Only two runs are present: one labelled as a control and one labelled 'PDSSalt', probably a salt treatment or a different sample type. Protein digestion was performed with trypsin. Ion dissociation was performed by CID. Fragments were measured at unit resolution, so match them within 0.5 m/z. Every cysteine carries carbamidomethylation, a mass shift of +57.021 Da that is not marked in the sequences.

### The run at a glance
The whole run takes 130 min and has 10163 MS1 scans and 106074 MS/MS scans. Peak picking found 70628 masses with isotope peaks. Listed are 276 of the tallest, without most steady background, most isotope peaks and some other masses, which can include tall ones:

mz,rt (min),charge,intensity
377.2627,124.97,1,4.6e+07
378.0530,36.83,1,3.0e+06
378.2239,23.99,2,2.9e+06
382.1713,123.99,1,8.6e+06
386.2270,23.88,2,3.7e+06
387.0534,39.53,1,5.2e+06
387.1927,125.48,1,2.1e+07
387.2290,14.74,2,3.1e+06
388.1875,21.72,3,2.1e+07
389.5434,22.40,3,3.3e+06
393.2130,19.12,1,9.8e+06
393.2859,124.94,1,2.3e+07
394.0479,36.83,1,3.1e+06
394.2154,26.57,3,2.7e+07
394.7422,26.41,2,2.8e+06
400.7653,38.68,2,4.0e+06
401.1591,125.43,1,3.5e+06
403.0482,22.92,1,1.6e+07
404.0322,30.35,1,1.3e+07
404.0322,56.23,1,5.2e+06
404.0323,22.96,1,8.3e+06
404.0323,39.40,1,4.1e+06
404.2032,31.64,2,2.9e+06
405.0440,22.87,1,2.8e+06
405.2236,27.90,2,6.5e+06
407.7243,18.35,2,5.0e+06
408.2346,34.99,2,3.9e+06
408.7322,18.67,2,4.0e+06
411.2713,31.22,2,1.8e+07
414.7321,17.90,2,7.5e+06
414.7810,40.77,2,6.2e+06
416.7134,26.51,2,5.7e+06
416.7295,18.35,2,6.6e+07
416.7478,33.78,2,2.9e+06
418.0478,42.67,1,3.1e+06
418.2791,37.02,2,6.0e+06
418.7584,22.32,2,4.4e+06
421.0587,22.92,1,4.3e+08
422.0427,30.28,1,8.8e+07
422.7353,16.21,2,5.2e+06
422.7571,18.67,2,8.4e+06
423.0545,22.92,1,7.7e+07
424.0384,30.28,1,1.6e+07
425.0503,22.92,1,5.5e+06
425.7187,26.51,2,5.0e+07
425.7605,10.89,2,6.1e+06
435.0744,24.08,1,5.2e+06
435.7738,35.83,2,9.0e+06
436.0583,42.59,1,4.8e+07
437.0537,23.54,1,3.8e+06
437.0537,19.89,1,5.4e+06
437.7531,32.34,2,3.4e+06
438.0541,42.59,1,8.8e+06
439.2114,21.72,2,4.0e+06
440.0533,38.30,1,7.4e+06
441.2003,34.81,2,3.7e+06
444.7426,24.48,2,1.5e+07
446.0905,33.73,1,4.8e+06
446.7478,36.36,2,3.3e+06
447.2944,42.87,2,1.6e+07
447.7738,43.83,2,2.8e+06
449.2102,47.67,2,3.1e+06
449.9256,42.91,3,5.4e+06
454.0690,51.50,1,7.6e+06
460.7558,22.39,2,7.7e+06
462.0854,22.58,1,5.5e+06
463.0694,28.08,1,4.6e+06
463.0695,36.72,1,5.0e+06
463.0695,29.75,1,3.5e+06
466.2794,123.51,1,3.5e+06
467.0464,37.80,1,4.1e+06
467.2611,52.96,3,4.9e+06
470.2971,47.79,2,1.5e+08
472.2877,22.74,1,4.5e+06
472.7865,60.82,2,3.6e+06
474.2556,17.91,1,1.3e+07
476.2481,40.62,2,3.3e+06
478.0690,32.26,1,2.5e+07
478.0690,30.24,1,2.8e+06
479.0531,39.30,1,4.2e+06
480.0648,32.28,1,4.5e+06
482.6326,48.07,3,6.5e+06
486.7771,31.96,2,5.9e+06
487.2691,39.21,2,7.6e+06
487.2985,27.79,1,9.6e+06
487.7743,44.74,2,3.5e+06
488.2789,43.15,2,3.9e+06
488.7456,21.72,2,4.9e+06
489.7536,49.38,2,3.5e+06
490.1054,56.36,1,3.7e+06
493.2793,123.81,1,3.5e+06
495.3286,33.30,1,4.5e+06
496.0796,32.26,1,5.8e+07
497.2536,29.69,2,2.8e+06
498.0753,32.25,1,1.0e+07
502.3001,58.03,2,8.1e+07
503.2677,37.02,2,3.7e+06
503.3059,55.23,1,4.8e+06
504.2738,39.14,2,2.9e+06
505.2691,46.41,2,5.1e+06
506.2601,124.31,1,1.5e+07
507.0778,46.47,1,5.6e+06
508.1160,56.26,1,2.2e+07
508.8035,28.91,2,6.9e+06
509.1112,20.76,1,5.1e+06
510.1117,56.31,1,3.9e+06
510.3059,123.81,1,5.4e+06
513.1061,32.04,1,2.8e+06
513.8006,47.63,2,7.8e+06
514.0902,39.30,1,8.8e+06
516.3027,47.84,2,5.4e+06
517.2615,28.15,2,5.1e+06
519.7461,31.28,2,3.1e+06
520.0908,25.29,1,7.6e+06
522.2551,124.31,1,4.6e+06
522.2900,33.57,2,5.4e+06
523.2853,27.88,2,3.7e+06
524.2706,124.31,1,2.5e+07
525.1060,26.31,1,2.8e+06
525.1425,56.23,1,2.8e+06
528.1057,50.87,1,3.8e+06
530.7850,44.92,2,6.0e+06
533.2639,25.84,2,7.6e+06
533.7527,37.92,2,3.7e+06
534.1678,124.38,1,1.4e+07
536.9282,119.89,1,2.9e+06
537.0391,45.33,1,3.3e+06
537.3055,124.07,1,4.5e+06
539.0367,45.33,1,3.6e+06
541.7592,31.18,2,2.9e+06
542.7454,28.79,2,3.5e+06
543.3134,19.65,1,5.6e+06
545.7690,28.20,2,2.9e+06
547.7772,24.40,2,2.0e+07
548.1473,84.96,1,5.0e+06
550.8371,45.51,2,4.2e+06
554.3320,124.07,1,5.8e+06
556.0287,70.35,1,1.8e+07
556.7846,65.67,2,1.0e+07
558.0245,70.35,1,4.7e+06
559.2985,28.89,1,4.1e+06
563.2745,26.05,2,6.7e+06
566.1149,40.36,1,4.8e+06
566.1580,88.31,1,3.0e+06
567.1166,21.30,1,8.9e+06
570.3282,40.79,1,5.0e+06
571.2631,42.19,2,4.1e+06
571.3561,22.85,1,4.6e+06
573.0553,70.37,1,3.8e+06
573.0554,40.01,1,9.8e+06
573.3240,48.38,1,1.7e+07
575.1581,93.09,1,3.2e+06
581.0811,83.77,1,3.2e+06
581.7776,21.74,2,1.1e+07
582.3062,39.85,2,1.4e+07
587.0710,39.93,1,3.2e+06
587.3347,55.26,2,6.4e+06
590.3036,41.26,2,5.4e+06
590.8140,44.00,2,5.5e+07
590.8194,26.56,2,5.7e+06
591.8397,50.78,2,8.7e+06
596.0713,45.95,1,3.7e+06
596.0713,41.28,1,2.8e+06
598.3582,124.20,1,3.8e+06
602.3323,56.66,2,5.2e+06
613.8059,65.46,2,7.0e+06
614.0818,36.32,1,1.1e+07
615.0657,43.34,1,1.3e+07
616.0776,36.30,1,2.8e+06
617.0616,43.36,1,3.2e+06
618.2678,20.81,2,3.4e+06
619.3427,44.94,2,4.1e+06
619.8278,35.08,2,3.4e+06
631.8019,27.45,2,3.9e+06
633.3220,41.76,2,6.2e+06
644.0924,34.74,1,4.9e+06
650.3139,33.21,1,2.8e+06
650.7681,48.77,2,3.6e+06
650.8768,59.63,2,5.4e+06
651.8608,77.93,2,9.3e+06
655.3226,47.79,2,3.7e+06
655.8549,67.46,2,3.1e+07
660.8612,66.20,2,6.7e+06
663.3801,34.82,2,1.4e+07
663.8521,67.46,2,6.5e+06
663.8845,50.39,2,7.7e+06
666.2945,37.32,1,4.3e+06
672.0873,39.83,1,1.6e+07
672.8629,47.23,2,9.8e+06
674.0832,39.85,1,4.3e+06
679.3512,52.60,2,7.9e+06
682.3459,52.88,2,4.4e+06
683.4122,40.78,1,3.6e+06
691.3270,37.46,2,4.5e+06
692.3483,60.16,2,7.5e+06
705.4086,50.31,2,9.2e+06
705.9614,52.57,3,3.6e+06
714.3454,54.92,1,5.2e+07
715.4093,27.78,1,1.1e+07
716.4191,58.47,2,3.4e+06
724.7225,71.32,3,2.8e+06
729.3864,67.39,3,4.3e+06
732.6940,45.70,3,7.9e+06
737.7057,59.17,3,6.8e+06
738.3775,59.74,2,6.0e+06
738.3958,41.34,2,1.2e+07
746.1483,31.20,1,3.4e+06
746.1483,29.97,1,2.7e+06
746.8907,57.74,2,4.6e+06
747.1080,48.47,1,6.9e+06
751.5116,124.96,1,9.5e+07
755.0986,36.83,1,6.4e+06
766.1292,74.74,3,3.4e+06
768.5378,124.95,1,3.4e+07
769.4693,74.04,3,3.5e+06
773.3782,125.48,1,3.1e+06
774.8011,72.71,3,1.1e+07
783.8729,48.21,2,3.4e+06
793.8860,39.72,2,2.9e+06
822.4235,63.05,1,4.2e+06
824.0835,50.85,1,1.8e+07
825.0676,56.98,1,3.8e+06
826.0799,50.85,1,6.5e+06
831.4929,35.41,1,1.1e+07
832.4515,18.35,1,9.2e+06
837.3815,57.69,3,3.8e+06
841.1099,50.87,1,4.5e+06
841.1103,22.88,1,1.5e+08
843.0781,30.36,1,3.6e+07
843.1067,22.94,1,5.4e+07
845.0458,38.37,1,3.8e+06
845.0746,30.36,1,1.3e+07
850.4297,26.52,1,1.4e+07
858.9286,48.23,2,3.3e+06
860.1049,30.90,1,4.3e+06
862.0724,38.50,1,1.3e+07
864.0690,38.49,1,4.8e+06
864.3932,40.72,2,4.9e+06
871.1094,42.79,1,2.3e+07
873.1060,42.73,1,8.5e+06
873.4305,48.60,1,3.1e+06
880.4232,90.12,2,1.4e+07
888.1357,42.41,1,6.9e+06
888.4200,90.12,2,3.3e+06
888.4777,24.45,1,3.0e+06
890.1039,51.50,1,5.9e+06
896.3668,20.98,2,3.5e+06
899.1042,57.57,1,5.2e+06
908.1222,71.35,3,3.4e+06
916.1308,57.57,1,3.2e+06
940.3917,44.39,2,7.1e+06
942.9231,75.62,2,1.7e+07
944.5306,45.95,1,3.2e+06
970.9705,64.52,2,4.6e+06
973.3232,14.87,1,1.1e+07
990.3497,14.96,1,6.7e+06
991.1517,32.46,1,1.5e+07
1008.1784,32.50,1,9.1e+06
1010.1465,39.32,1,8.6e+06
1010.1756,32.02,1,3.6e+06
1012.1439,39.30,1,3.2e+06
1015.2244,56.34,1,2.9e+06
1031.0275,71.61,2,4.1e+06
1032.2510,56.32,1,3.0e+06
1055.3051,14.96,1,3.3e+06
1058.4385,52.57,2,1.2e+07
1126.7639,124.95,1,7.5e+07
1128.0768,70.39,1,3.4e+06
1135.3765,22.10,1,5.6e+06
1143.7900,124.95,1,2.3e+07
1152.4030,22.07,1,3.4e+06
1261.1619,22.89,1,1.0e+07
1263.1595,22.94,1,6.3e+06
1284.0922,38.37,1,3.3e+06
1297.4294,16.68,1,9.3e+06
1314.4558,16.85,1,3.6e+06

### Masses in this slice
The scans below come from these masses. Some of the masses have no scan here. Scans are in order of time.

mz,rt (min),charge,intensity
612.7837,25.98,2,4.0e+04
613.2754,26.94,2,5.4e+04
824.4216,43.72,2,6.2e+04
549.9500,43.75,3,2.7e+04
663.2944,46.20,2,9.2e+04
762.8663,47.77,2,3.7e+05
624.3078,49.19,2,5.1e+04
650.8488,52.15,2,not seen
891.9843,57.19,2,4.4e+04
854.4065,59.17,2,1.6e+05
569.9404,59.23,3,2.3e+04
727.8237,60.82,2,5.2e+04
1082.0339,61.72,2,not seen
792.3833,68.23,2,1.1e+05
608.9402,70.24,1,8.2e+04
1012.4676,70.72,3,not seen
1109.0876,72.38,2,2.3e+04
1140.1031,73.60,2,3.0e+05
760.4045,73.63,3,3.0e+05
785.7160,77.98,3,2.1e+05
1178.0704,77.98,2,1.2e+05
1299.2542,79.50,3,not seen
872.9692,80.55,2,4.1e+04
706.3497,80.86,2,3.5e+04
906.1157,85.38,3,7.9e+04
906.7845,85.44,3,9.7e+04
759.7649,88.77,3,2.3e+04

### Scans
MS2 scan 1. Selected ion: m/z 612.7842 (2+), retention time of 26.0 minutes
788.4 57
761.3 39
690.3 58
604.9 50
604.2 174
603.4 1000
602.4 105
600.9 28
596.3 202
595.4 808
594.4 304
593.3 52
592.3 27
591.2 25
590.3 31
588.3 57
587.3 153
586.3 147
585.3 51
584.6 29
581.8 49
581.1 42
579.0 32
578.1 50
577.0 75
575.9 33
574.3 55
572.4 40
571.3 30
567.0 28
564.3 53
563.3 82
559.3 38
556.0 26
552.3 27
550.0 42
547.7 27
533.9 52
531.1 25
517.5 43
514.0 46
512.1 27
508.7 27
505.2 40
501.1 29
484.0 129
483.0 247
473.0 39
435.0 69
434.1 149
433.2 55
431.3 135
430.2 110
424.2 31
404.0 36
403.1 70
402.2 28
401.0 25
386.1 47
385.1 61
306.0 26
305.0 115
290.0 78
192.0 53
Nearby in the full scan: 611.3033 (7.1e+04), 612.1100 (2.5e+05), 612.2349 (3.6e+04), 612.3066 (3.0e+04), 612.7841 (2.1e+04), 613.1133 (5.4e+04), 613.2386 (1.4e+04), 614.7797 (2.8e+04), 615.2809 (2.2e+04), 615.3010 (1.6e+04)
Sequence: SAFSAAANGSADR (95%)
Explained peaks: 505.2 y5, 690.3 y7 +AN, 761.3 y8 +A, 430.2 y4-H2O, 431.3 y4-NH3, 602.4 y6-NH3, 603.4 p-H2O^2

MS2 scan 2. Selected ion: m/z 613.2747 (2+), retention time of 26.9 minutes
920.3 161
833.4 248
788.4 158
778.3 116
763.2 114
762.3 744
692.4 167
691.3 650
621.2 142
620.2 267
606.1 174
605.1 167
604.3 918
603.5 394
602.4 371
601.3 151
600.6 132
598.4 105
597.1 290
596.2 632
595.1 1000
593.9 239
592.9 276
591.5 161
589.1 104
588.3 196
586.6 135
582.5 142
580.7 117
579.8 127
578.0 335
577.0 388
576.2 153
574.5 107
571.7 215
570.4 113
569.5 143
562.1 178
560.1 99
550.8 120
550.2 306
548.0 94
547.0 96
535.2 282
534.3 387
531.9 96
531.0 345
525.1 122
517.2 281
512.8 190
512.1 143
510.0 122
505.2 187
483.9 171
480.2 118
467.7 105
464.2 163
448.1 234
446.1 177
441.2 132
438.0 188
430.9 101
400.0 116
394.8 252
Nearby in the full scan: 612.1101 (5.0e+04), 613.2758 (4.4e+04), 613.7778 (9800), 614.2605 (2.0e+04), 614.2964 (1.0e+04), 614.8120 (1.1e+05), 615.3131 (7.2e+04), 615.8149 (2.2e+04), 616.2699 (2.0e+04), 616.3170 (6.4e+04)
Sequence: SAFSAAAN(deam)GSADR (99%)
Explained peaks: 448.1 y4, 505.2 y5 +G, 620.2 y6 +N(deam), 691.3 y7 +A, 762.3 y8 +A, 833.4 y9 +A, 920.3 y10 +S, 534.3 y11^2 +F, 464.2 b5, 778.3 b9, 446.1 b5-H2O, 517.2 b6-H2O, 588.3 b7-H2O, 604.3 p-H2O^2, 621.2 y6 iso1, 692.4 y7 iso1, 763.2 y8 iso1

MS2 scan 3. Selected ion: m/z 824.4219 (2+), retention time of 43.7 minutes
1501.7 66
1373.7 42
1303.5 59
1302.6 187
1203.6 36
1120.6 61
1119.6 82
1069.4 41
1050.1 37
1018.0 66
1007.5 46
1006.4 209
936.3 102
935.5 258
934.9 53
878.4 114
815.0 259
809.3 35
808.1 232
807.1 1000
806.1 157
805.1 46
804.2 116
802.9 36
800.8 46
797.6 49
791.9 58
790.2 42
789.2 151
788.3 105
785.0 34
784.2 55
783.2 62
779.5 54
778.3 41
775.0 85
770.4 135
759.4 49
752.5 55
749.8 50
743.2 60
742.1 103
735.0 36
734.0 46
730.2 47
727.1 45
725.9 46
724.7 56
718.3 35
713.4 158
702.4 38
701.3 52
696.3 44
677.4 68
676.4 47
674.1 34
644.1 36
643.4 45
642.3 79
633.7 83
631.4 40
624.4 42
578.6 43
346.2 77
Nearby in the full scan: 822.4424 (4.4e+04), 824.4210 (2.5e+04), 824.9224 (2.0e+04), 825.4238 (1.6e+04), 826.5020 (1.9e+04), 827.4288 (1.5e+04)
Sequence: AITSGVLAGCSDAVAQK (99%)
Explained peaks: 346.2 y3 +AQK, 631.4 y6 +DAV, 718.3 y7 +S, 878.4 y8 +C, 935.5 y9 +G, 1006.4 y10 +A, 1119.6 y11 +L, 789.2 y16^2, 642.3 b7, 713.4 b8 +A, 770.4 b9 +G, 1203.6 b13, 1302.6 b14 +V, 1373.7 b15 +A, 1501.7 b16 +Q, 701.3 y7-NH3, 624.4 b7-H2O, 752.5 b9-H2O, 936.3 y9 iso1, 1007.5 y10 iso1, 1120.6 y11 iso1, 1303.5 b14 iso1

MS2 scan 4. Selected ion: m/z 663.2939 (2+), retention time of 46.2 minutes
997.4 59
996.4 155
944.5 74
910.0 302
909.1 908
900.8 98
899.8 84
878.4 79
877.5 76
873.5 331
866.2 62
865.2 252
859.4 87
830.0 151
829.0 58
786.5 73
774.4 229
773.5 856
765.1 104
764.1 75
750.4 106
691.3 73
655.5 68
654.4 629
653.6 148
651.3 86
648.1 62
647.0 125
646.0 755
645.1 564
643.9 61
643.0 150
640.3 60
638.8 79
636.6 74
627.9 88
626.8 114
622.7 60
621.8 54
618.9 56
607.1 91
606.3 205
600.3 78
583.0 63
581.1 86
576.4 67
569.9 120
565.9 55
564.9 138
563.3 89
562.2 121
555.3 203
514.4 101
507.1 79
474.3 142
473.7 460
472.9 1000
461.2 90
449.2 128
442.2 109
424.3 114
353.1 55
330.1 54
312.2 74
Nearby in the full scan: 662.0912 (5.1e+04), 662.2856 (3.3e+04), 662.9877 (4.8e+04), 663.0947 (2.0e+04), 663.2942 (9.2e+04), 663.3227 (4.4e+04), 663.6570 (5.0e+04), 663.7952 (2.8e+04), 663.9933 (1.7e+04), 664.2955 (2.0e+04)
Sequence: DTIMDSTLNCR (99%)
Explained peaks: 449.2 y3 +NCR, 562.2 y4 +L, 750.4 y6 +ST, 865.2 y7 +D, 996.4 y8 +M, 555.3 y9^2 +I, 330.1 b3 +DTI, 461.2 b4 +M, 576.4 b5 +D, 764.1 b7 +ST, 877.5 b8 +L, 312.2 b3-H2O, 859.4 b8-H2O, 654.4 p-H2O^2, 866.2 y7 iso1, 997.4 y8 iso1

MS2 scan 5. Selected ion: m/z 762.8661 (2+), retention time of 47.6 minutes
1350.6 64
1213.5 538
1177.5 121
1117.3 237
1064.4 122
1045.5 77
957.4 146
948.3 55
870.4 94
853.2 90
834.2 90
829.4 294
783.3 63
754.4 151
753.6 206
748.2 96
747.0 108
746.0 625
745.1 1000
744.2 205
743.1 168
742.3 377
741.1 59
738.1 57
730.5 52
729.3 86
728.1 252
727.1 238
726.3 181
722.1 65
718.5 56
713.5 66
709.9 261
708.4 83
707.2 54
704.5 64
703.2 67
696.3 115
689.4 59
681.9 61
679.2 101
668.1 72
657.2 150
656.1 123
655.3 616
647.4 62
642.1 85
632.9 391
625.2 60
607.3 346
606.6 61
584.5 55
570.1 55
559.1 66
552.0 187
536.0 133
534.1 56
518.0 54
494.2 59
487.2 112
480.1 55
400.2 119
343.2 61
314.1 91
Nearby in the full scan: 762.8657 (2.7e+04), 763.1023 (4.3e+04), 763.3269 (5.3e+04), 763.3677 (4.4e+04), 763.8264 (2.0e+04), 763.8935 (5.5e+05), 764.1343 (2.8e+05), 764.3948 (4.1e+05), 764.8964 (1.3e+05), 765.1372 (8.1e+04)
Sequence: FLFCQSSPASGPAR (99%)
Explained peaks: 343.2 y3 +PAR, 400.2 y4 +G, 487.2 y5 +S, 655.3 y7 +PA, 742.3 y8 +S, 829.4 y9 +S, 957.4 y10 +Q, 1117.3 y11 +C, 632.9 y12^2 +F, 689.4 y13^2 +L, 696.3 b5, 783.3 b6 +S, 870.4 b7 +S, 1350.6 b13, 679.2 b5-NH3, 656.1 y7 iso1, 743.1 y8 iso1

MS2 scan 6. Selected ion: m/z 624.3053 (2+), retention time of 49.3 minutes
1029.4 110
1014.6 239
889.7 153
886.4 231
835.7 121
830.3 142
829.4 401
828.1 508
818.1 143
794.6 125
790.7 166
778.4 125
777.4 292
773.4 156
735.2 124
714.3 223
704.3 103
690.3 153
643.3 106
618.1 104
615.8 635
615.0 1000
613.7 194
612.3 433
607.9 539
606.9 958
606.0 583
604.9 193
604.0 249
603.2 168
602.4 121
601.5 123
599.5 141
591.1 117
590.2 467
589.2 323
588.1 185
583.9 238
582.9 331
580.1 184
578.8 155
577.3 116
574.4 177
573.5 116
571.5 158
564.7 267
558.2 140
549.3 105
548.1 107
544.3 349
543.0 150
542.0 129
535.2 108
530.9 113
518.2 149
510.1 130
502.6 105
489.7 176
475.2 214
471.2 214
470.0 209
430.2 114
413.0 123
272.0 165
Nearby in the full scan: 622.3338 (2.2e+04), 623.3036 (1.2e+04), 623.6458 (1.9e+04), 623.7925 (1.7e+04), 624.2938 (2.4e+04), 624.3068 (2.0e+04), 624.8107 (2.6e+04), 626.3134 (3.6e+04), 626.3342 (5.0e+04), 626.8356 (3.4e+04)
Sequence: SMAEDAVNAAIR (99%)
Explained peaks: 430.2 y4, 544.3 y5 +N, 643.3 y6 +V, 714.3 y7 +A, 829.4 y8 +D, 1029.4 y10 +AE, 704.3 b7, 818.1 b8 +N, 272.0 b3-H2O, 615.0 p-H2O^2, 830.3 y8 iso1

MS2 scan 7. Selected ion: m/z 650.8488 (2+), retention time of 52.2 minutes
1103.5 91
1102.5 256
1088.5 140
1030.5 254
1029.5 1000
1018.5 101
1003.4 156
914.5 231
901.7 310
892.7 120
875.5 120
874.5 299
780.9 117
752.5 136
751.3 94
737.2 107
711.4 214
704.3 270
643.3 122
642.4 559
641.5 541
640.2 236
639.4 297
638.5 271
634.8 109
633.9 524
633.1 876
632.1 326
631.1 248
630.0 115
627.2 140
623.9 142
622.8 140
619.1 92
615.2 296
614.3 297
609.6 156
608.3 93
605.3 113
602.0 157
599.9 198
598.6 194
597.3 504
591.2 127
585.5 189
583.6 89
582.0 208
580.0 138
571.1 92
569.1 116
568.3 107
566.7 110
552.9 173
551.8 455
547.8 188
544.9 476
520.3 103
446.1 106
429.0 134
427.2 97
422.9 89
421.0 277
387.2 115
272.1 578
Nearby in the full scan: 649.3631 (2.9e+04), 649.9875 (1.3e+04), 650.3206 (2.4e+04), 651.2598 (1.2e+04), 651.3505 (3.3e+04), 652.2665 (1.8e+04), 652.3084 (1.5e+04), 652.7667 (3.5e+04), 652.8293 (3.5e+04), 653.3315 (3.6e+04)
Sequence: VVVEYNPLDPR (99%)
Explained peaks: 272.1 y2 +PR, 387.2 y3 +D, 597.3 y5 +PL, 711.4 y6 +N, 874.5 y7 +Y, 1003.4 y8 +E, 1102.5 y9 +V, 551.8 y9^2, 427.2 b4, 704.3 b6 +YN, 914.5 b8 +PL, 1029.5 b9 +D, 641.5 p-H2O^2, 875.5 y7 iso1, 1030.5 b9 iso1, 1103.5 y9 iso1

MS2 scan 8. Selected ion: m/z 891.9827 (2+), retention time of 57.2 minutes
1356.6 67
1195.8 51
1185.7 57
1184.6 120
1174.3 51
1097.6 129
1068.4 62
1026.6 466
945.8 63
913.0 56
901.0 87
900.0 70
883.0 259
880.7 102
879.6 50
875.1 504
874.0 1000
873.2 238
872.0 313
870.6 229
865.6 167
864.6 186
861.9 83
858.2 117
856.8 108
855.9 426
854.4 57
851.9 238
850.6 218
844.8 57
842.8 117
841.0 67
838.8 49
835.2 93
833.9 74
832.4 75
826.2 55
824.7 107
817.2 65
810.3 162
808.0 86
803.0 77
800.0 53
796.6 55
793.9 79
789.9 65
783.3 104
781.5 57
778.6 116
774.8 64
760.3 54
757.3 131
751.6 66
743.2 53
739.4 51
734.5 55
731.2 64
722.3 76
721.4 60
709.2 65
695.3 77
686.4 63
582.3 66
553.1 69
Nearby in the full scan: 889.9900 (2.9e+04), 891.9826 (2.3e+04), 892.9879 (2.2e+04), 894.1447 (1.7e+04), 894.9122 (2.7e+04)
Sequence: AQVQTASAPLEIENLAK (90%)
Explained peaks: 1026.6 y9, 1097.6 y10 +A, 1184.6 y11 +S, 1356.6 y13 +TA, 686.4 b7, 757.3 b8 +A, 854.4 b9 +P, 582.3 b6-NH3, 739.4 b8-H2O, 883.0 p-H2O^2, 1185.7 y11 iso1

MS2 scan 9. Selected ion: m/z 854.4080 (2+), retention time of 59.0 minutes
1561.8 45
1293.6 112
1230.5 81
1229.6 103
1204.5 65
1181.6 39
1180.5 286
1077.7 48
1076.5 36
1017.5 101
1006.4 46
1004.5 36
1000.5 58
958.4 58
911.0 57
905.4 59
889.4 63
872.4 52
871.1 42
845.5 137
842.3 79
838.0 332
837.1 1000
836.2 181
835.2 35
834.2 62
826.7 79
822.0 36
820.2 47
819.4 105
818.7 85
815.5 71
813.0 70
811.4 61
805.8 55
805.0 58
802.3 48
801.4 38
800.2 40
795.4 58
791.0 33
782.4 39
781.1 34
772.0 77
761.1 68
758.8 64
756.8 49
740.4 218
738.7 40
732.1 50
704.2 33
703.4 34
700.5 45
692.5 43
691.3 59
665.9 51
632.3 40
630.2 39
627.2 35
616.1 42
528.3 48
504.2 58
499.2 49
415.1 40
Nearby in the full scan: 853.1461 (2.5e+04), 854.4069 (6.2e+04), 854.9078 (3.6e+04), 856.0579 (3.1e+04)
Sequence: DIGEIYQQEQDLEK (99%)
Explained peaks: 504.2 y4, 632.3 y5 +Q, 889.4 y7 +QE, 1017.5 y8 +Q, 1180.5 y9 +Y, 1293.6 y10 +I, 740.4 y12^2 +GE, 415.1 b4, 528.3 b5 +I, 691.3 b6 +Y, 819.4 b7 +Q, 1076.5 b9 +QE, 1204.5 b10 +Q, 1561.8 b13 +DLE, 872.4 y7-NH3, 1000.5 y8-NH3, 802.3 b7-NH3, 845.5 p-H2O^2, 1181.6 y9 iso1

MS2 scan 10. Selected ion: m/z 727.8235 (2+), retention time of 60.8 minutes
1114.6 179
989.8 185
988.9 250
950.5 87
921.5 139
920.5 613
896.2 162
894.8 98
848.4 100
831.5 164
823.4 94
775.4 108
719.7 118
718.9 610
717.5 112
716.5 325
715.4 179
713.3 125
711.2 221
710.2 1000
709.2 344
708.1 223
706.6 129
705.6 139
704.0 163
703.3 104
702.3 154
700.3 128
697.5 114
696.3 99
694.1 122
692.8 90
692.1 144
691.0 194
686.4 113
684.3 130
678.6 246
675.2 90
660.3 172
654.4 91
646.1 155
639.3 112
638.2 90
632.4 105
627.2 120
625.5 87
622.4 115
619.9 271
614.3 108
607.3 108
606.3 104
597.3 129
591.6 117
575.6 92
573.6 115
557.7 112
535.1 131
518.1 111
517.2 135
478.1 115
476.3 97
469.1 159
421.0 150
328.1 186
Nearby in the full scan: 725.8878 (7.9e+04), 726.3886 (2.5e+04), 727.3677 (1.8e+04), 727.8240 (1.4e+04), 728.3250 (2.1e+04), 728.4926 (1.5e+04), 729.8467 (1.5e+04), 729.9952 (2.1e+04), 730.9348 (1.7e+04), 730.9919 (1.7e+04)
Sequence: TDFGNPSEMMGLR (99%)
Explained peaks: 476.3 y4, 607.3 y5 +M, 823.4 y7 +SE, 920.5 y8 +P, 619.9 y11^2 +FGN, 421.0 b4, 535.1 b5 +N, 848.4 b8 +PSE, 328.1 y3-NH3, 517.2 b5-H2O, 718.9 p-H2O^2, 921.5 y8 iso1

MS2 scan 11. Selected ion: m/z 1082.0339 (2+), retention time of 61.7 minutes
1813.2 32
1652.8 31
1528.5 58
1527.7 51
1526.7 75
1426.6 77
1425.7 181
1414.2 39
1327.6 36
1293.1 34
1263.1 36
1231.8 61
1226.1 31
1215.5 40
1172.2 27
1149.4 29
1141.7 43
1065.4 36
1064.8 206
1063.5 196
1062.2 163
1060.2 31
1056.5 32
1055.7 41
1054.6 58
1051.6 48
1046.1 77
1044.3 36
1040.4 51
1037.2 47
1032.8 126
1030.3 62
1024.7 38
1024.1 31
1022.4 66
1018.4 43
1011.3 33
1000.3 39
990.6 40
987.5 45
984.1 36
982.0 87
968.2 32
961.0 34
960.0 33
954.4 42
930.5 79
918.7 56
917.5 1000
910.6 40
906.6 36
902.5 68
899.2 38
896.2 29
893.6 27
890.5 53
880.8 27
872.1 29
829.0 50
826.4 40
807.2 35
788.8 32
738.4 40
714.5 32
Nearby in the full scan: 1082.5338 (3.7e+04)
Sequence: VTEPPITPIYNEYGEVEGR (90%)
Explained peaks: 1215.5 y10, 1425.7 y12 +PI, 1526.7 y13 +T, 917.5 y16^2 +PPI, 982.0 y17^2 +E, 1032.8 y18^2 +T, 738.4 b7, 930.5 b9-H2O, 1426.6 y12 iso1, 1527.7 y13 iso1

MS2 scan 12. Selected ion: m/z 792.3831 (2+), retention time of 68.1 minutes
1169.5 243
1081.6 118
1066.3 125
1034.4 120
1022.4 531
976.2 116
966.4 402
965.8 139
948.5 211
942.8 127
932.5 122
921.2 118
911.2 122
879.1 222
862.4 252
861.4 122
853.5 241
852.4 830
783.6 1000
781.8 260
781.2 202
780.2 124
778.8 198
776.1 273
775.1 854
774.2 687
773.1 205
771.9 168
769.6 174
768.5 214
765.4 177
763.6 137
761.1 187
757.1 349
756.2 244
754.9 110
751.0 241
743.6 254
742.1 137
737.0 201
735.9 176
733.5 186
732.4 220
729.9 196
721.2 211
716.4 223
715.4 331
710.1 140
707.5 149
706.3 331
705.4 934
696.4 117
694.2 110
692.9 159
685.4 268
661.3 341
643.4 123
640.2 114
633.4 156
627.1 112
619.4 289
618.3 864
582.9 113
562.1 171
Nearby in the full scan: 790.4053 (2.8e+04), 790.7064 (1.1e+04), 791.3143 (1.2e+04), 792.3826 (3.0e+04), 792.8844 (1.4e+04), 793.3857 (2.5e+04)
Sequence: GGANDFGLFSPQFAR (99%)
Explained peaks: 618.3 y5, 705.4 y6 +S, 852.4 y7 +F, 1022.4 y9 +GL, 1169.5 y10 +F, 562.1 b6, 966.4 b10, 948.5 y8-NH3 or b10-H2O, 783.6 p-H2O^2, 619.4 y5 iso1, 706.3 y6 iso1, 853.5 y7 iso1

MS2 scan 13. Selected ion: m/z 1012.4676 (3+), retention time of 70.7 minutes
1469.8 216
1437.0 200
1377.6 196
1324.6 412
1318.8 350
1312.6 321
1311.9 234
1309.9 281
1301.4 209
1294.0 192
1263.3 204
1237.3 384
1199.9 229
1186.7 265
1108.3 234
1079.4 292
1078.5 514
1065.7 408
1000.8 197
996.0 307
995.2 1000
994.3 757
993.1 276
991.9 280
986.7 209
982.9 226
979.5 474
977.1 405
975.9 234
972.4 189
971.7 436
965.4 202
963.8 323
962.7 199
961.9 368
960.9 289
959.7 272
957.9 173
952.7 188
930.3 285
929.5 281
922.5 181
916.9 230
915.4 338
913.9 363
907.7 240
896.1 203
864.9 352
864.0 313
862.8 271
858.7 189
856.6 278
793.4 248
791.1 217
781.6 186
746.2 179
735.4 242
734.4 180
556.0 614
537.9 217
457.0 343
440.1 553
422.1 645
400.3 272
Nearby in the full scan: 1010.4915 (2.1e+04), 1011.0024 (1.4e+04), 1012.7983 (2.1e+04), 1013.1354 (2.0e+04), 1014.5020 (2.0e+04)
Sequence: NNAIVCNIGHFDNEIDMN(deam)GLETYPGVK (85%); else something unlisted (15%)
Explained peaks: 400.3 y4, 793.4 y7 +ETY, 1078.5 y10 +N(deam)GL, 1324.6 y12 +DM, 971.7 y17^2, 1469.8 b13, 735.4 b13^2, 856.6 b15^2 +EI, 913.9 b16^2 +D, 979.5 b17^2 +M, 1065.7 b19^2 +N(deam)G, 1186.7 b21^2 +LE, 1237.3 b22^2 +T, 1318.8 b23^2 +Y, 1079.4 y10 iso1

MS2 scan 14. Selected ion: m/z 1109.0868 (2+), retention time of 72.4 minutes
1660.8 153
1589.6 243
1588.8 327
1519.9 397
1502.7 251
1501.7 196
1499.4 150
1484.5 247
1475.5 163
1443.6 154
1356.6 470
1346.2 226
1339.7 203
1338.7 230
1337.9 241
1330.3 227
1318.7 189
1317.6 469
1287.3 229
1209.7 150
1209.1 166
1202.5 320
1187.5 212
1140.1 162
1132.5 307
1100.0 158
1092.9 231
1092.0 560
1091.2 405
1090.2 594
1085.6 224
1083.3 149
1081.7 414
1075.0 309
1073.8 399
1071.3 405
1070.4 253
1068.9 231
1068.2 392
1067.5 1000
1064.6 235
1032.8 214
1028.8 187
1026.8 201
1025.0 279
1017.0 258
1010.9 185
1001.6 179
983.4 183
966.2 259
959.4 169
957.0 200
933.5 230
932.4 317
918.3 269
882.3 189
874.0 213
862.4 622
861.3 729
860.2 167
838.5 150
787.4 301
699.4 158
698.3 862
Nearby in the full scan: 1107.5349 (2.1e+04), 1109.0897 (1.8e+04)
Sequence: LGCGAVAGTIGQTVAYPLDVVR (90%)
Explained peaks: 698.3 y6, 861.3 y7 +Y, 932.4 y8 +A, 1132.5 y10 +TV, 1317.6 y12 +GQ, 1588.8 y15 +GTI, 787.4 b9, 1356.6 b15, 1067.5 b12-H2O, 1501.7 b16-H2O, 1502.7 b16-NH3, 1100.0 p-H2O^2, 699.4 y6 iso1, 933.5 y8 iso1, 1318.7 y12 iso1, 1589.6 y15 iso1

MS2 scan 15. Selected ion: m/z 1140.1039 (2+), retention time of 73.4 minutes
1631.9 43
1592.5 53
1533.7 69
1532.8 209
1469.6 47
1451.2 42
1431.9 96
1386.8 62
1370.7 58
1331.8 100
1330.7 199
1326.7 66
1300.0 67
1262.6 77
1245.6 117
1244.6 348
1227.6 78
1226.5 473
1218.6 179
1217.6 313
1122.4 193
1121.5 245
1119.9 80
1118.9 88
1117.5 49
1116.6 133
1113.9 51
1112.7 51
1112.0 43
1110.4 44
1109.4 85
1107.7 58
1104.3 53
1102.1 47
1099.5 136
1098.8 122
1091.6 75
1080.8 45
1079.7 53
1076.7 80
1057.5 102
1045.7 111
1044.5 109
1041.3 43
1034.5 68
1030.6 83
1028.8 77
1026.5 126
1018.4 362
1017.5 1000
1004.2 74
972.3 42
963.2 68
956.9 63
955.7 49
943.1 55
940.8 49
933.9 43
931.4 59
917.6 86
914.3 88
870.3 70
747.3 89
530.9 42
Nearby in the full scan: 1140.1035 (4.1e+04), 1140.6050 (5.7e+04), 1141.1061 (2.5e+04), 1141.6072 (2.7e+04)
Sequence: ATSDSSVVTTITVPELYTPGLK (90%)
Explained peaks: 1017.5 y9, 1116.6 y10 +V, 1217.6 y11 +T, 1330.7 y12 +I, 1431.9 y13 +T, 1532.8 y14 +T, 1631.9 y15 +V, 747.3 b8, 1262.6 b13, 1099.5 y10-NH3, 931.4 b10-H2O, 1044.5 b11-H2O, 1244.6 b13-H2O, 1034.5 a11, 1018.4 y9 iso1, 1117.5 y10 iso1, 1218.6 y11 iso1, 1245.6 b13-H2O iso1, 1331.8 y12 iso1, 1533.7 y14 iso1

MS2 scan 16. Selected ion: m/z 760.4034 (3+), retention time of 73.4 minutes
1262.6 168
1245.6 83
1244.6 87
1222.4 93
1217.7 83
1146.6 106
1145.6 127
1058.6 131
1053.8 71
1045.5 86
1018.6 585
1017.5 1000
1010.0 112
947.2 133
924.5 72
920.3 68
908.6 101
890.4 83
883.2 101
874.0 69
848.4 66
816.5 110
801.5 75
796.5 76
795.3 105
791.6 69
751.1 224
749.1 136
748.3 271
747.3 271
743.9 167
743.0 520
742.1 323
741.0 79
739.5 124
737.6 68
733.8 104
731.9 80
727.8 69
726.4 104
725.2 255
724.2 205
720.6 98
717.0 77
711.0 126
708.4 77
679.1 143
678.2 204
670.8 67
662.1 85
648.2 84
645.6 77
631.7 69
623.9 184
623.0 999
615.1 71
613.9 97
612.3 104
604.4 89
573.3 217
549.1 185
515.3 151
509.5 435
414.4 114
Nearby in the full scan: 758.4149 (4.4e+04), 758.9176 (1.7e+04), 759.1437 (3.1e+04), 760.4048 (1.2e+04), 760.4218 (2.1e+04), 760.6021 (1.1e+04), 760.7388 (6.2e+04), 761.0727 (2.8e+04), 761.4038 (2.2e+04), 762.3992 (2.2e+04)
Same neutral mass as scan 15, at another charge and at about the same time. Recurring here: scan 15's b8, b13, y9 and y11.
Sequence: ATSDSSVVTTITVPELYTPGLK (99%)
Explained peaks: 515.3 y5, 678.2 y6 +Y, 791.6 y7 +L, 920.3 y8 +E, 1017.5 y9 +P, 509.5 y9^2, 1217.7 y11 +TV, 816.5 y15^2, 549.1 b6, 648.2 b7 +V, 747.3 b8 +V, 848.4 b9 +T, 1262.6 b13, 631.7 b13^2, 801.5 b16^2 +PEL, 883.2 b17^2 +Y, 573.3 b12-H2O^2, 623.0 b13-H2O^2, 874.0 b17-H2O^2, 924.5 b18-H2O^2, 1018.6 y9 iso1

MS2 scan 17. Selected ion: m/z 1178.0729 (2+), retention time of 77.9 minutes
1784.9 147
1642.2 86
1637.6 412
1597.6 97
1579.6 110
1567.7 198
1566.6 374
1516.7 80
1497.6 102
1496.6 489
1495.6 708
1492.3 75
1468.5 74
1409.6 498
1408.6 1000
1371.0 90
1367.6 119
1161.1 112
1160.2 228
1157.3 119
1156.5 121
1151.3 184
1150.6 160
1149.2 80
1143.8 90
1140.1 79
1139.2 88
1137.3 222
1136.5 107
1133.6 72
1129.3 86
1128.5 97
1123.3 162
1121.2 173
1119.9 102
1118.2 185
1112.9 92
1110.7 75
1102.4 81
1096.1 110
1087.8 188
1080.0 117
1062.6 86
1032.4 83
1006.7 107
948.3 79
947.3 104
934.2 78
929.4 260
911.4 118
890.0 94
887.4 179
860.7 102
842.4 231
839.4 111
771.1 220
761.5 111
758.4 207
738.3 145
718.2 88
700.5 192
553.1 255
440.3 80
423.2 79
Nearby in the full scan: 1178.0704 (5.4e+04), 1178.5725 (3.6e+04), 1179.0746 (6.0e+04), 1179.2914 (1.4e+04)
Sequence: SVAAELFAASPDDLETTYEAVR (90%)
Explained peaks: 738.3 y6, 839.4 y7 +T, 1408.6 y12, 1495.6 y13 +S, 1566.6 y14 +A, 1637.6 y15 +A, 1784.9 y16 +F, 718.2 b7, 947.3 b10 +AAS, 1516.7 b15, 553.1 b6-H2O, 700.5 b7-H2O, 771.1 b8-H2O, 842.4 b9-H2O, 929.4 b10-H2O, 761.5 a8, 948.3 b10 iso1, 1409.6 y12 iso1, 1496.6 y13 iso1, 1567.7 y14 iso1

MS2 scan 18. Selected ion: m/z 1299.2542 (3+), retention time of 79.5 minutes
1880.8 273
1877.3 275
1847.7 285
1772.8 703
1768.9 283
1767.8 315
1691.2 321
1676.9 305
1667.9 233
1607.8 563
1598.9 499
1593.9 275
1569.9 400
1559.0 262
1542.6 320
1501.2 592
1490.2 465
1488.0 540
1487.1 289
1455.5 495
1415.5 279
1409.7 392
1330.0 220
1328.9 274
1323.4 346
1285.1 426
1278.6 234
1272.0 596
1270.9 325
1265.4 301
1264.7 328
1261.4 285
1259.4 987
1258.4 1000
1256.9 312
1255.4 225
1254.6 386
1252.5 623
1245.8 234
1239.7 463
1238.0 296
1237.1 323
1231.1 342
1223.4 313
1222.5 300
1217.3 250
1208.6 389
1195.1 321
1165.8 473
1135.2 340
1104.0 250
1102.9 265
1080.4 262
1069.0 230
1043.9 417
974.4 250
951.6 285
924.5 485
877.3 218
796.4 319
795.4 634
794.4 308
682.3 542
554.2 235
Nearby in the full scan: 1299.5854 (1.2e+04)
Sequence: LVTPEGDEHEFEAPDDAYILDSAETAGVELPYSCR (90%)
Explained peaks: 682.3 y5, 795.4 y6 +L, 924.5 y7 +E, 1080.4 y9 +GV, 1252.5 y11 +TA, 1767.8 y16, 1880.8 y17 +I, 1256.9 y23^2, 1195.1 y32^3, 554.2 b10^2, 1254.6 b11 +F, 1222.5 b22^2, 1258.4 b23^2 +A, 1487.1 b28^2, 1607.8 b30^2 +EL, 1598.9 b30-H2O^2, 796.4 y6 iso1, 1768.9 y16 iso1

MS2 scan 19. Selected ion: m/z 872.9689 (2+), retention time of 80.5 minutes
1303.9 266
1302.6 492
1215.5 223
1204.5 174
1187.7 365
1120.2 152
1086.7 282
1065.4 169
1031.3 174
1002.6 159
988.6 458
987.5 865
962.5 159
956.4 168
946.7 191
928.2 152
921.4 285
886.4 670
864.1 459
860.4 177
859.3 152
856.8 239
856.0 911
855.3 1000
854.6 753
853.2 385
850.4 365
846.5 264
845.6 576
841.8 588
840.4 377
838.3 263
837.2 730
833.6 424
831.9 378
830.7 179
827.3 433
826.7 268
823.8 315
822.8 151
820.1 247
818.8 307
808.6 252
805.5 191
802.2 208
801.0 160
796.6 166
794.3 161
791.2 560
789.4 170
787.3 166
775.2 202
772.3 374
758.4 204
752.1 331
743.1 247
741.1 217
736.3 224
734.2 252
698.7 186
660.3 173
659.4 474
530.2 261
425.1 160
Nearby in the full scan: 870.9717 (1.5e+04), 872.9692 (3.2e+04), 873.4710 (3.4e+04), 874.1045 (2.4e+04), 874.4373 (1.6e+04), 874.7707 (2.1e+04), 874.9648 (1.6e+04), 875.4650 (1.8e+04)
Sequence: IESIDSLTNLEEIIR (99%)
Explained peaks: 659.4 y5, 772.3 y6 +L, 886.4 y7 +N, 987.5 y8 +T, 1187.7 y10 +SL, 1302.6 y11 +D, 752.1 y13^2 +SI, 758.4 b7, 859.3 b8 +T, 1086.7 b10 +NL, 1215.5 b11 +E, 425.1 b4-H2O, 956.4 b9-NH3, 530.2 y4 or a5, 864.1 p-H2O^2, 660.3 y5 iso1, 988.6 y8 iso1

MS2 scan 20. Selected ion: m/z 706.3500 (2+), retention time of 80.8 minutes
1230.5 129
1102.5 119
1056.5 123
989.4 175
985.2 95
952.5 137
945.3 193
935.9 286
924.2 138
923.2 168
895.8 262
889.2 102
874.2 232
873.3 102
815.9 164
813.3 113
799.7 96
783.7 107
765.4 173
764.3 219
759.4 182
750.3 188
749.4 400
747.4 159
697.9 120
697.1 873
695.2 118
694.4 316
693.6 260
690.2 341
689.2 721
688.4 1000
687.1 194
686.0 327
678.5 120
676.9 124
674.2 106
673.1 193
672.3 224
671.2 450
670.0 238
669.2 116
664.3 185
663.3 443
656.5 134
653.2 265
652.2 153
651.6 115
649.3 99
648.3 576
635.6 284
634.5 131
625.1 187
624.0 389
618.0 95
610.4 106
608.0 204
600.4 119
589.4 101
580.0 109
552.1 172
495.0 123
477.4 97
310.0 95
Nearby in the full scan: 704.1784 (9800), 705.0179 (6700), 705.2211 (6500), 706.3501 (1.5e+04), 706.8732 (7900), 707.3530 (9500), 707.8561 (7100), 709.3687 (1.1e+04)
Sequence: ELLFCTPGALQY (98%)
Explained peaks: 310.0 y2 +QY, 648.3 y6, 749.4 y7 +T, 1056.5 y9 +FC, 663.3 b5, 764.3 b6 +T, 989.4 b9 +PGA, 1102.5 b10 +L, 1230.5 b11 +Q, 697.1 p-H2O^2, 649.3 y6 iso1, 664.3 b5 iso1, 750.3 y7 iso1

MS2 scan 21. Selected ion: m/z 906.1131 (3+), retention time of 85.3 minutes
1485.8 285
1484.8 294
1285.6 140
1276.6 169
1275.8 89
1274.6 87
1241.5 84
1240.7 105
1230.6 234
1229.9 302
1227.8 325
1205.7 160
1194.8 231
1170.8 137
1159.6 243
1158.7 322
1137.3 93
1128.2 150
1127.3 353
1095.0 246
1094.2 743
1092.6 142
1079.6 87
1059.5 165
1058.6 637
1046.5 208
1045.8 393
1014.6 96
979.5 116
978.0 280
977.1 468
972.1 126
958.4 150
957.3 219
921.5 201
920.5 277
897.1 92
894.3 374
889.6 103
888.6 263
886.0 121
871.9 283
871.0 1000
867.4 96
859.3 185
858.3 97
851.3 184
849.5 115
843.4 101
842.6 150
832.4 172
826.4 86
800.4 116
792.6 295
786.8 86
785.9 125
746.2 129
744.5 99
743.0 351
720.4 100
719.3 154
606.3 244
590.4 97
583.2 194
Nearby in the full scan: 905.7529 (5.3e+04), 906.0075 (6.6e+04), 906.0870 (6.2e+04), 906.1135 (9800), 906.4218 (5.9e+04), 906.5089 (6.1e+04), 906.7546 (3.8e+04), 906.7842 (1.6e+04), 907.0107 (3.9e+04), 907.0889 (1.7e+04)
Sequence: FDNSYFTELLSGDKEGLLQLPSDK (80%); else something unlisted (20%)
Explained peaks: 972.1 y18^2, 1045.8 y19^2 +F, 1127.3 y20^2 +Y, 1170.8 y21^2 +S, 1230.6 b10, 1079.6 b19^2, 858.3 b7-NH3, 800.4 y7 or y15^2, 1227.8 y11 or y22^2, 1285.6 b23^2 or y23^2

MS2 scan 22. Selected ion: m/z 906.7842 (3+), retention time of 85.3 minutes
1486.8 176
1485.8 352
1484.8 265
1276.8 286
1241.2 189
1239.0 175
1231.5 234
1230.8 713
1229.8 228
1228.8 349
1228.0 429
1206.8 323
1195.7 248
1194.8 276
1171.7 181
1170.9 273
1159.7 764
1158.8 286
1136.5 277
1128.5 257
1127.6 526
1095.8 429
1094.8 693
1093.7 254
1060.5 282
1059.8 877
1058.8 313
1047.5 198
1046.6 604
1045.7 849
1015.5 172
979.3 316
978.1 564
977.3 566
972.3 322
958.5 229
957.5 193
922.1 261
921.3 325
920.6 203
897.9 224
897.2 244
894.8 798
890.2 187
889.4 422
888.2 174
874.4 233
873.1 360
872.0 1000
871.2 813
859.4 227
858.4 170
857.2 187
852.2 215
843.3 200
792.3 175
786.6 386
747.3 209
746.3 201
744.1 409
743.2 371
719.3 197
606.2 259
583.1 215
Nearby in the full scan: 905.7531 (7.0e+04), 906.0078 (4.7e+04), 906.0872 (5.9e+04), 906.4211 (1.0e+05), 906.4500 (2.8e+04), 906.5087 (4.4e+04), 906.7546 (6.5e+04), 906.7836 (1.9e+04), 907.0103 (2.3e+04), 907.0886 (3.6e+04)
Sequence: FDNSYFTELLSGDKEGLLQLPSDK isolated at M+2 (75%); else something unlisted (25%)
Explained peaks: 744.1 y14^2, 921.3 y17^2 +ELL, 972.3 y18^2 +T, 1045.7 y19^2 +F, 1170.9 y21^2 +SY, 1230.8 b10, 874.4 b15^2, 1015.5 b18^2 +GLL, 1136.5 b20^2 +QL

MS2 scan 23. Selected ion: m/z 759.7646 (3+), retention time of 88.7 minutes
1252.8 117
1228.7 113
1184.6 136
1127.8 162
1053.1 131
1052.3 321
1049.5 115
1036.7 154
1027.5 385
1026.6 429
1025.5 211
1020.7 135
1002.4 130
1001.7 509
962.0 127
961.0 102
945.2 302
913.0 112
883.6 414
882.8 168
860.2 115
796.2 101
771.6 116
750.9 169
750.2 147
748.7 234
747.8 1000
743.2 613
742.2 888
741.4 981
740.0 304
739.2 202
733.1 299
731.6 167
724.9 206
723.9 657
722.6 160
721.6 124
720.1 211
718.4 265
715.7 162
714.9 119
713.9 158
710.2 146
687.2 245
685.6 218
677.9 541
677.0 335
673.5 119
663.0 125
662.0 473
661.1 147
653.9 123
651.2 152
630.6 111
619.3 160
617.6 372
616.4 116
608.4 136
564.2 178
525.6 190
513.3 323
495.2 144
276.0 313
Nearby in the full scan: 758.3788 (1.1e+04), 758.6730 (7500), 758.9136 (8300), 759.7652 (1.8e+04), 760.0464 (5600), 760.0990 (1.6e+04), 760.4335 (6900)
Sequence: GIGN(deam)GIPLGAVVTTPEIAQVLTR (80%); else something unlisted (20%)
Explained peaks: 276.0 y2 +TR, 616.4 y5 +QVL, 687.2 y6 +A, 1026.6 y9 +PEI, 1127.8 y10 +T, 1228.7 y11 +T, 713.9 y13^2 +VV, 1025.5 y20^2, 513.3 b6, 1049.5 b12, 525.6 b12^2, 739.2 b16^2, 796.2 b17^2 +I, 945.2 b20^2 +AQV, 1001.7 b21^2 +L, 1052.3 b22^2 +T, 495.2 b6-H2O, 617.6 b14-H2O^2

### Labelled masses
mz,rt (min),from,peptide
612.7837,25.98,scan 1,SAFSAAANGSADR
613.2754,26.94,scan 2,SAFSAAAN(deam)GSADR
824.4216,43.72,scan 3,AITSGVLAGCSDAVAQK
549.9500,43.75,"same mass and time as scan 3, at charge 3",AITSGVLAGCSDAVAQK
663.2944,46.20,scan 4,DTIMDSTLNCR
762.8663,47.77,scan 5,FLFCQSSPASGPAR
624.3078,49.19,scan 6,SMAEDAVNAAIR
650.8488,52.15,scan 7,VVVEYNPLDPR
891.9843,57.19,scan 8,AQVQTASAPLEIENLAK
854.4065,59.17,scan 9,DIGEIYQQEQDLEK
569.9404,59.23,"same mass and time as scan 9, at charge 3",DIGEIYQQEQDLEK
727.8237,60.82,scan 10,TDFGNPSEMMGLR
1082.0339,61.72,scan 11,VTEPPITPIYNEYGEVEGR
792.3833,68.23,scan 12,GGANDFGLFSPQFAR
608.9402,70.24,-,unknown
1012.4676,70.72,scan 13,NNAIVCNIGHFDNEIDMN(deam)GLETYPGVK
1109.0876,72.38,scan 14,LGCGAVAGTIGQTVAYPLDVVR
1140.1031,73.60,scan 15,ATSDSSVVTTITVPELYTPGLK
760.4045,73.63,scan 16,ATSDSSVVTTITVPELYTPGLK
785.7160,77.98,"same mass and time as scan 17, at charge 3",SVAAELFAASPDDLETTYEAVR
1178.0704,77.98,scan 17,SVAAELFAASPDDLETTYEAVR
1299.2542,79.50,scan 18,LVTPEGDEHEFEAPDDAYILDSAETAGVELPYSCR
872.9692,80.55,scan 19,IESIDSLTNLEEIIR
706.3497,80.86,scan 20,ELLFCTPGALQY
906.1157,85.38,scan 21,FDNSYFTELLSGDKEGLLQLPSDK (uncertain)
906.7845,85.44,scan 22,FDNSYFTELLSGDKEGLLQLPSDK isolated at M+2 (uncertain)
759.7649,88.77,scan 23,GIGN(deam)GIPLGAVVTTPEIAQVLTR (uncertain)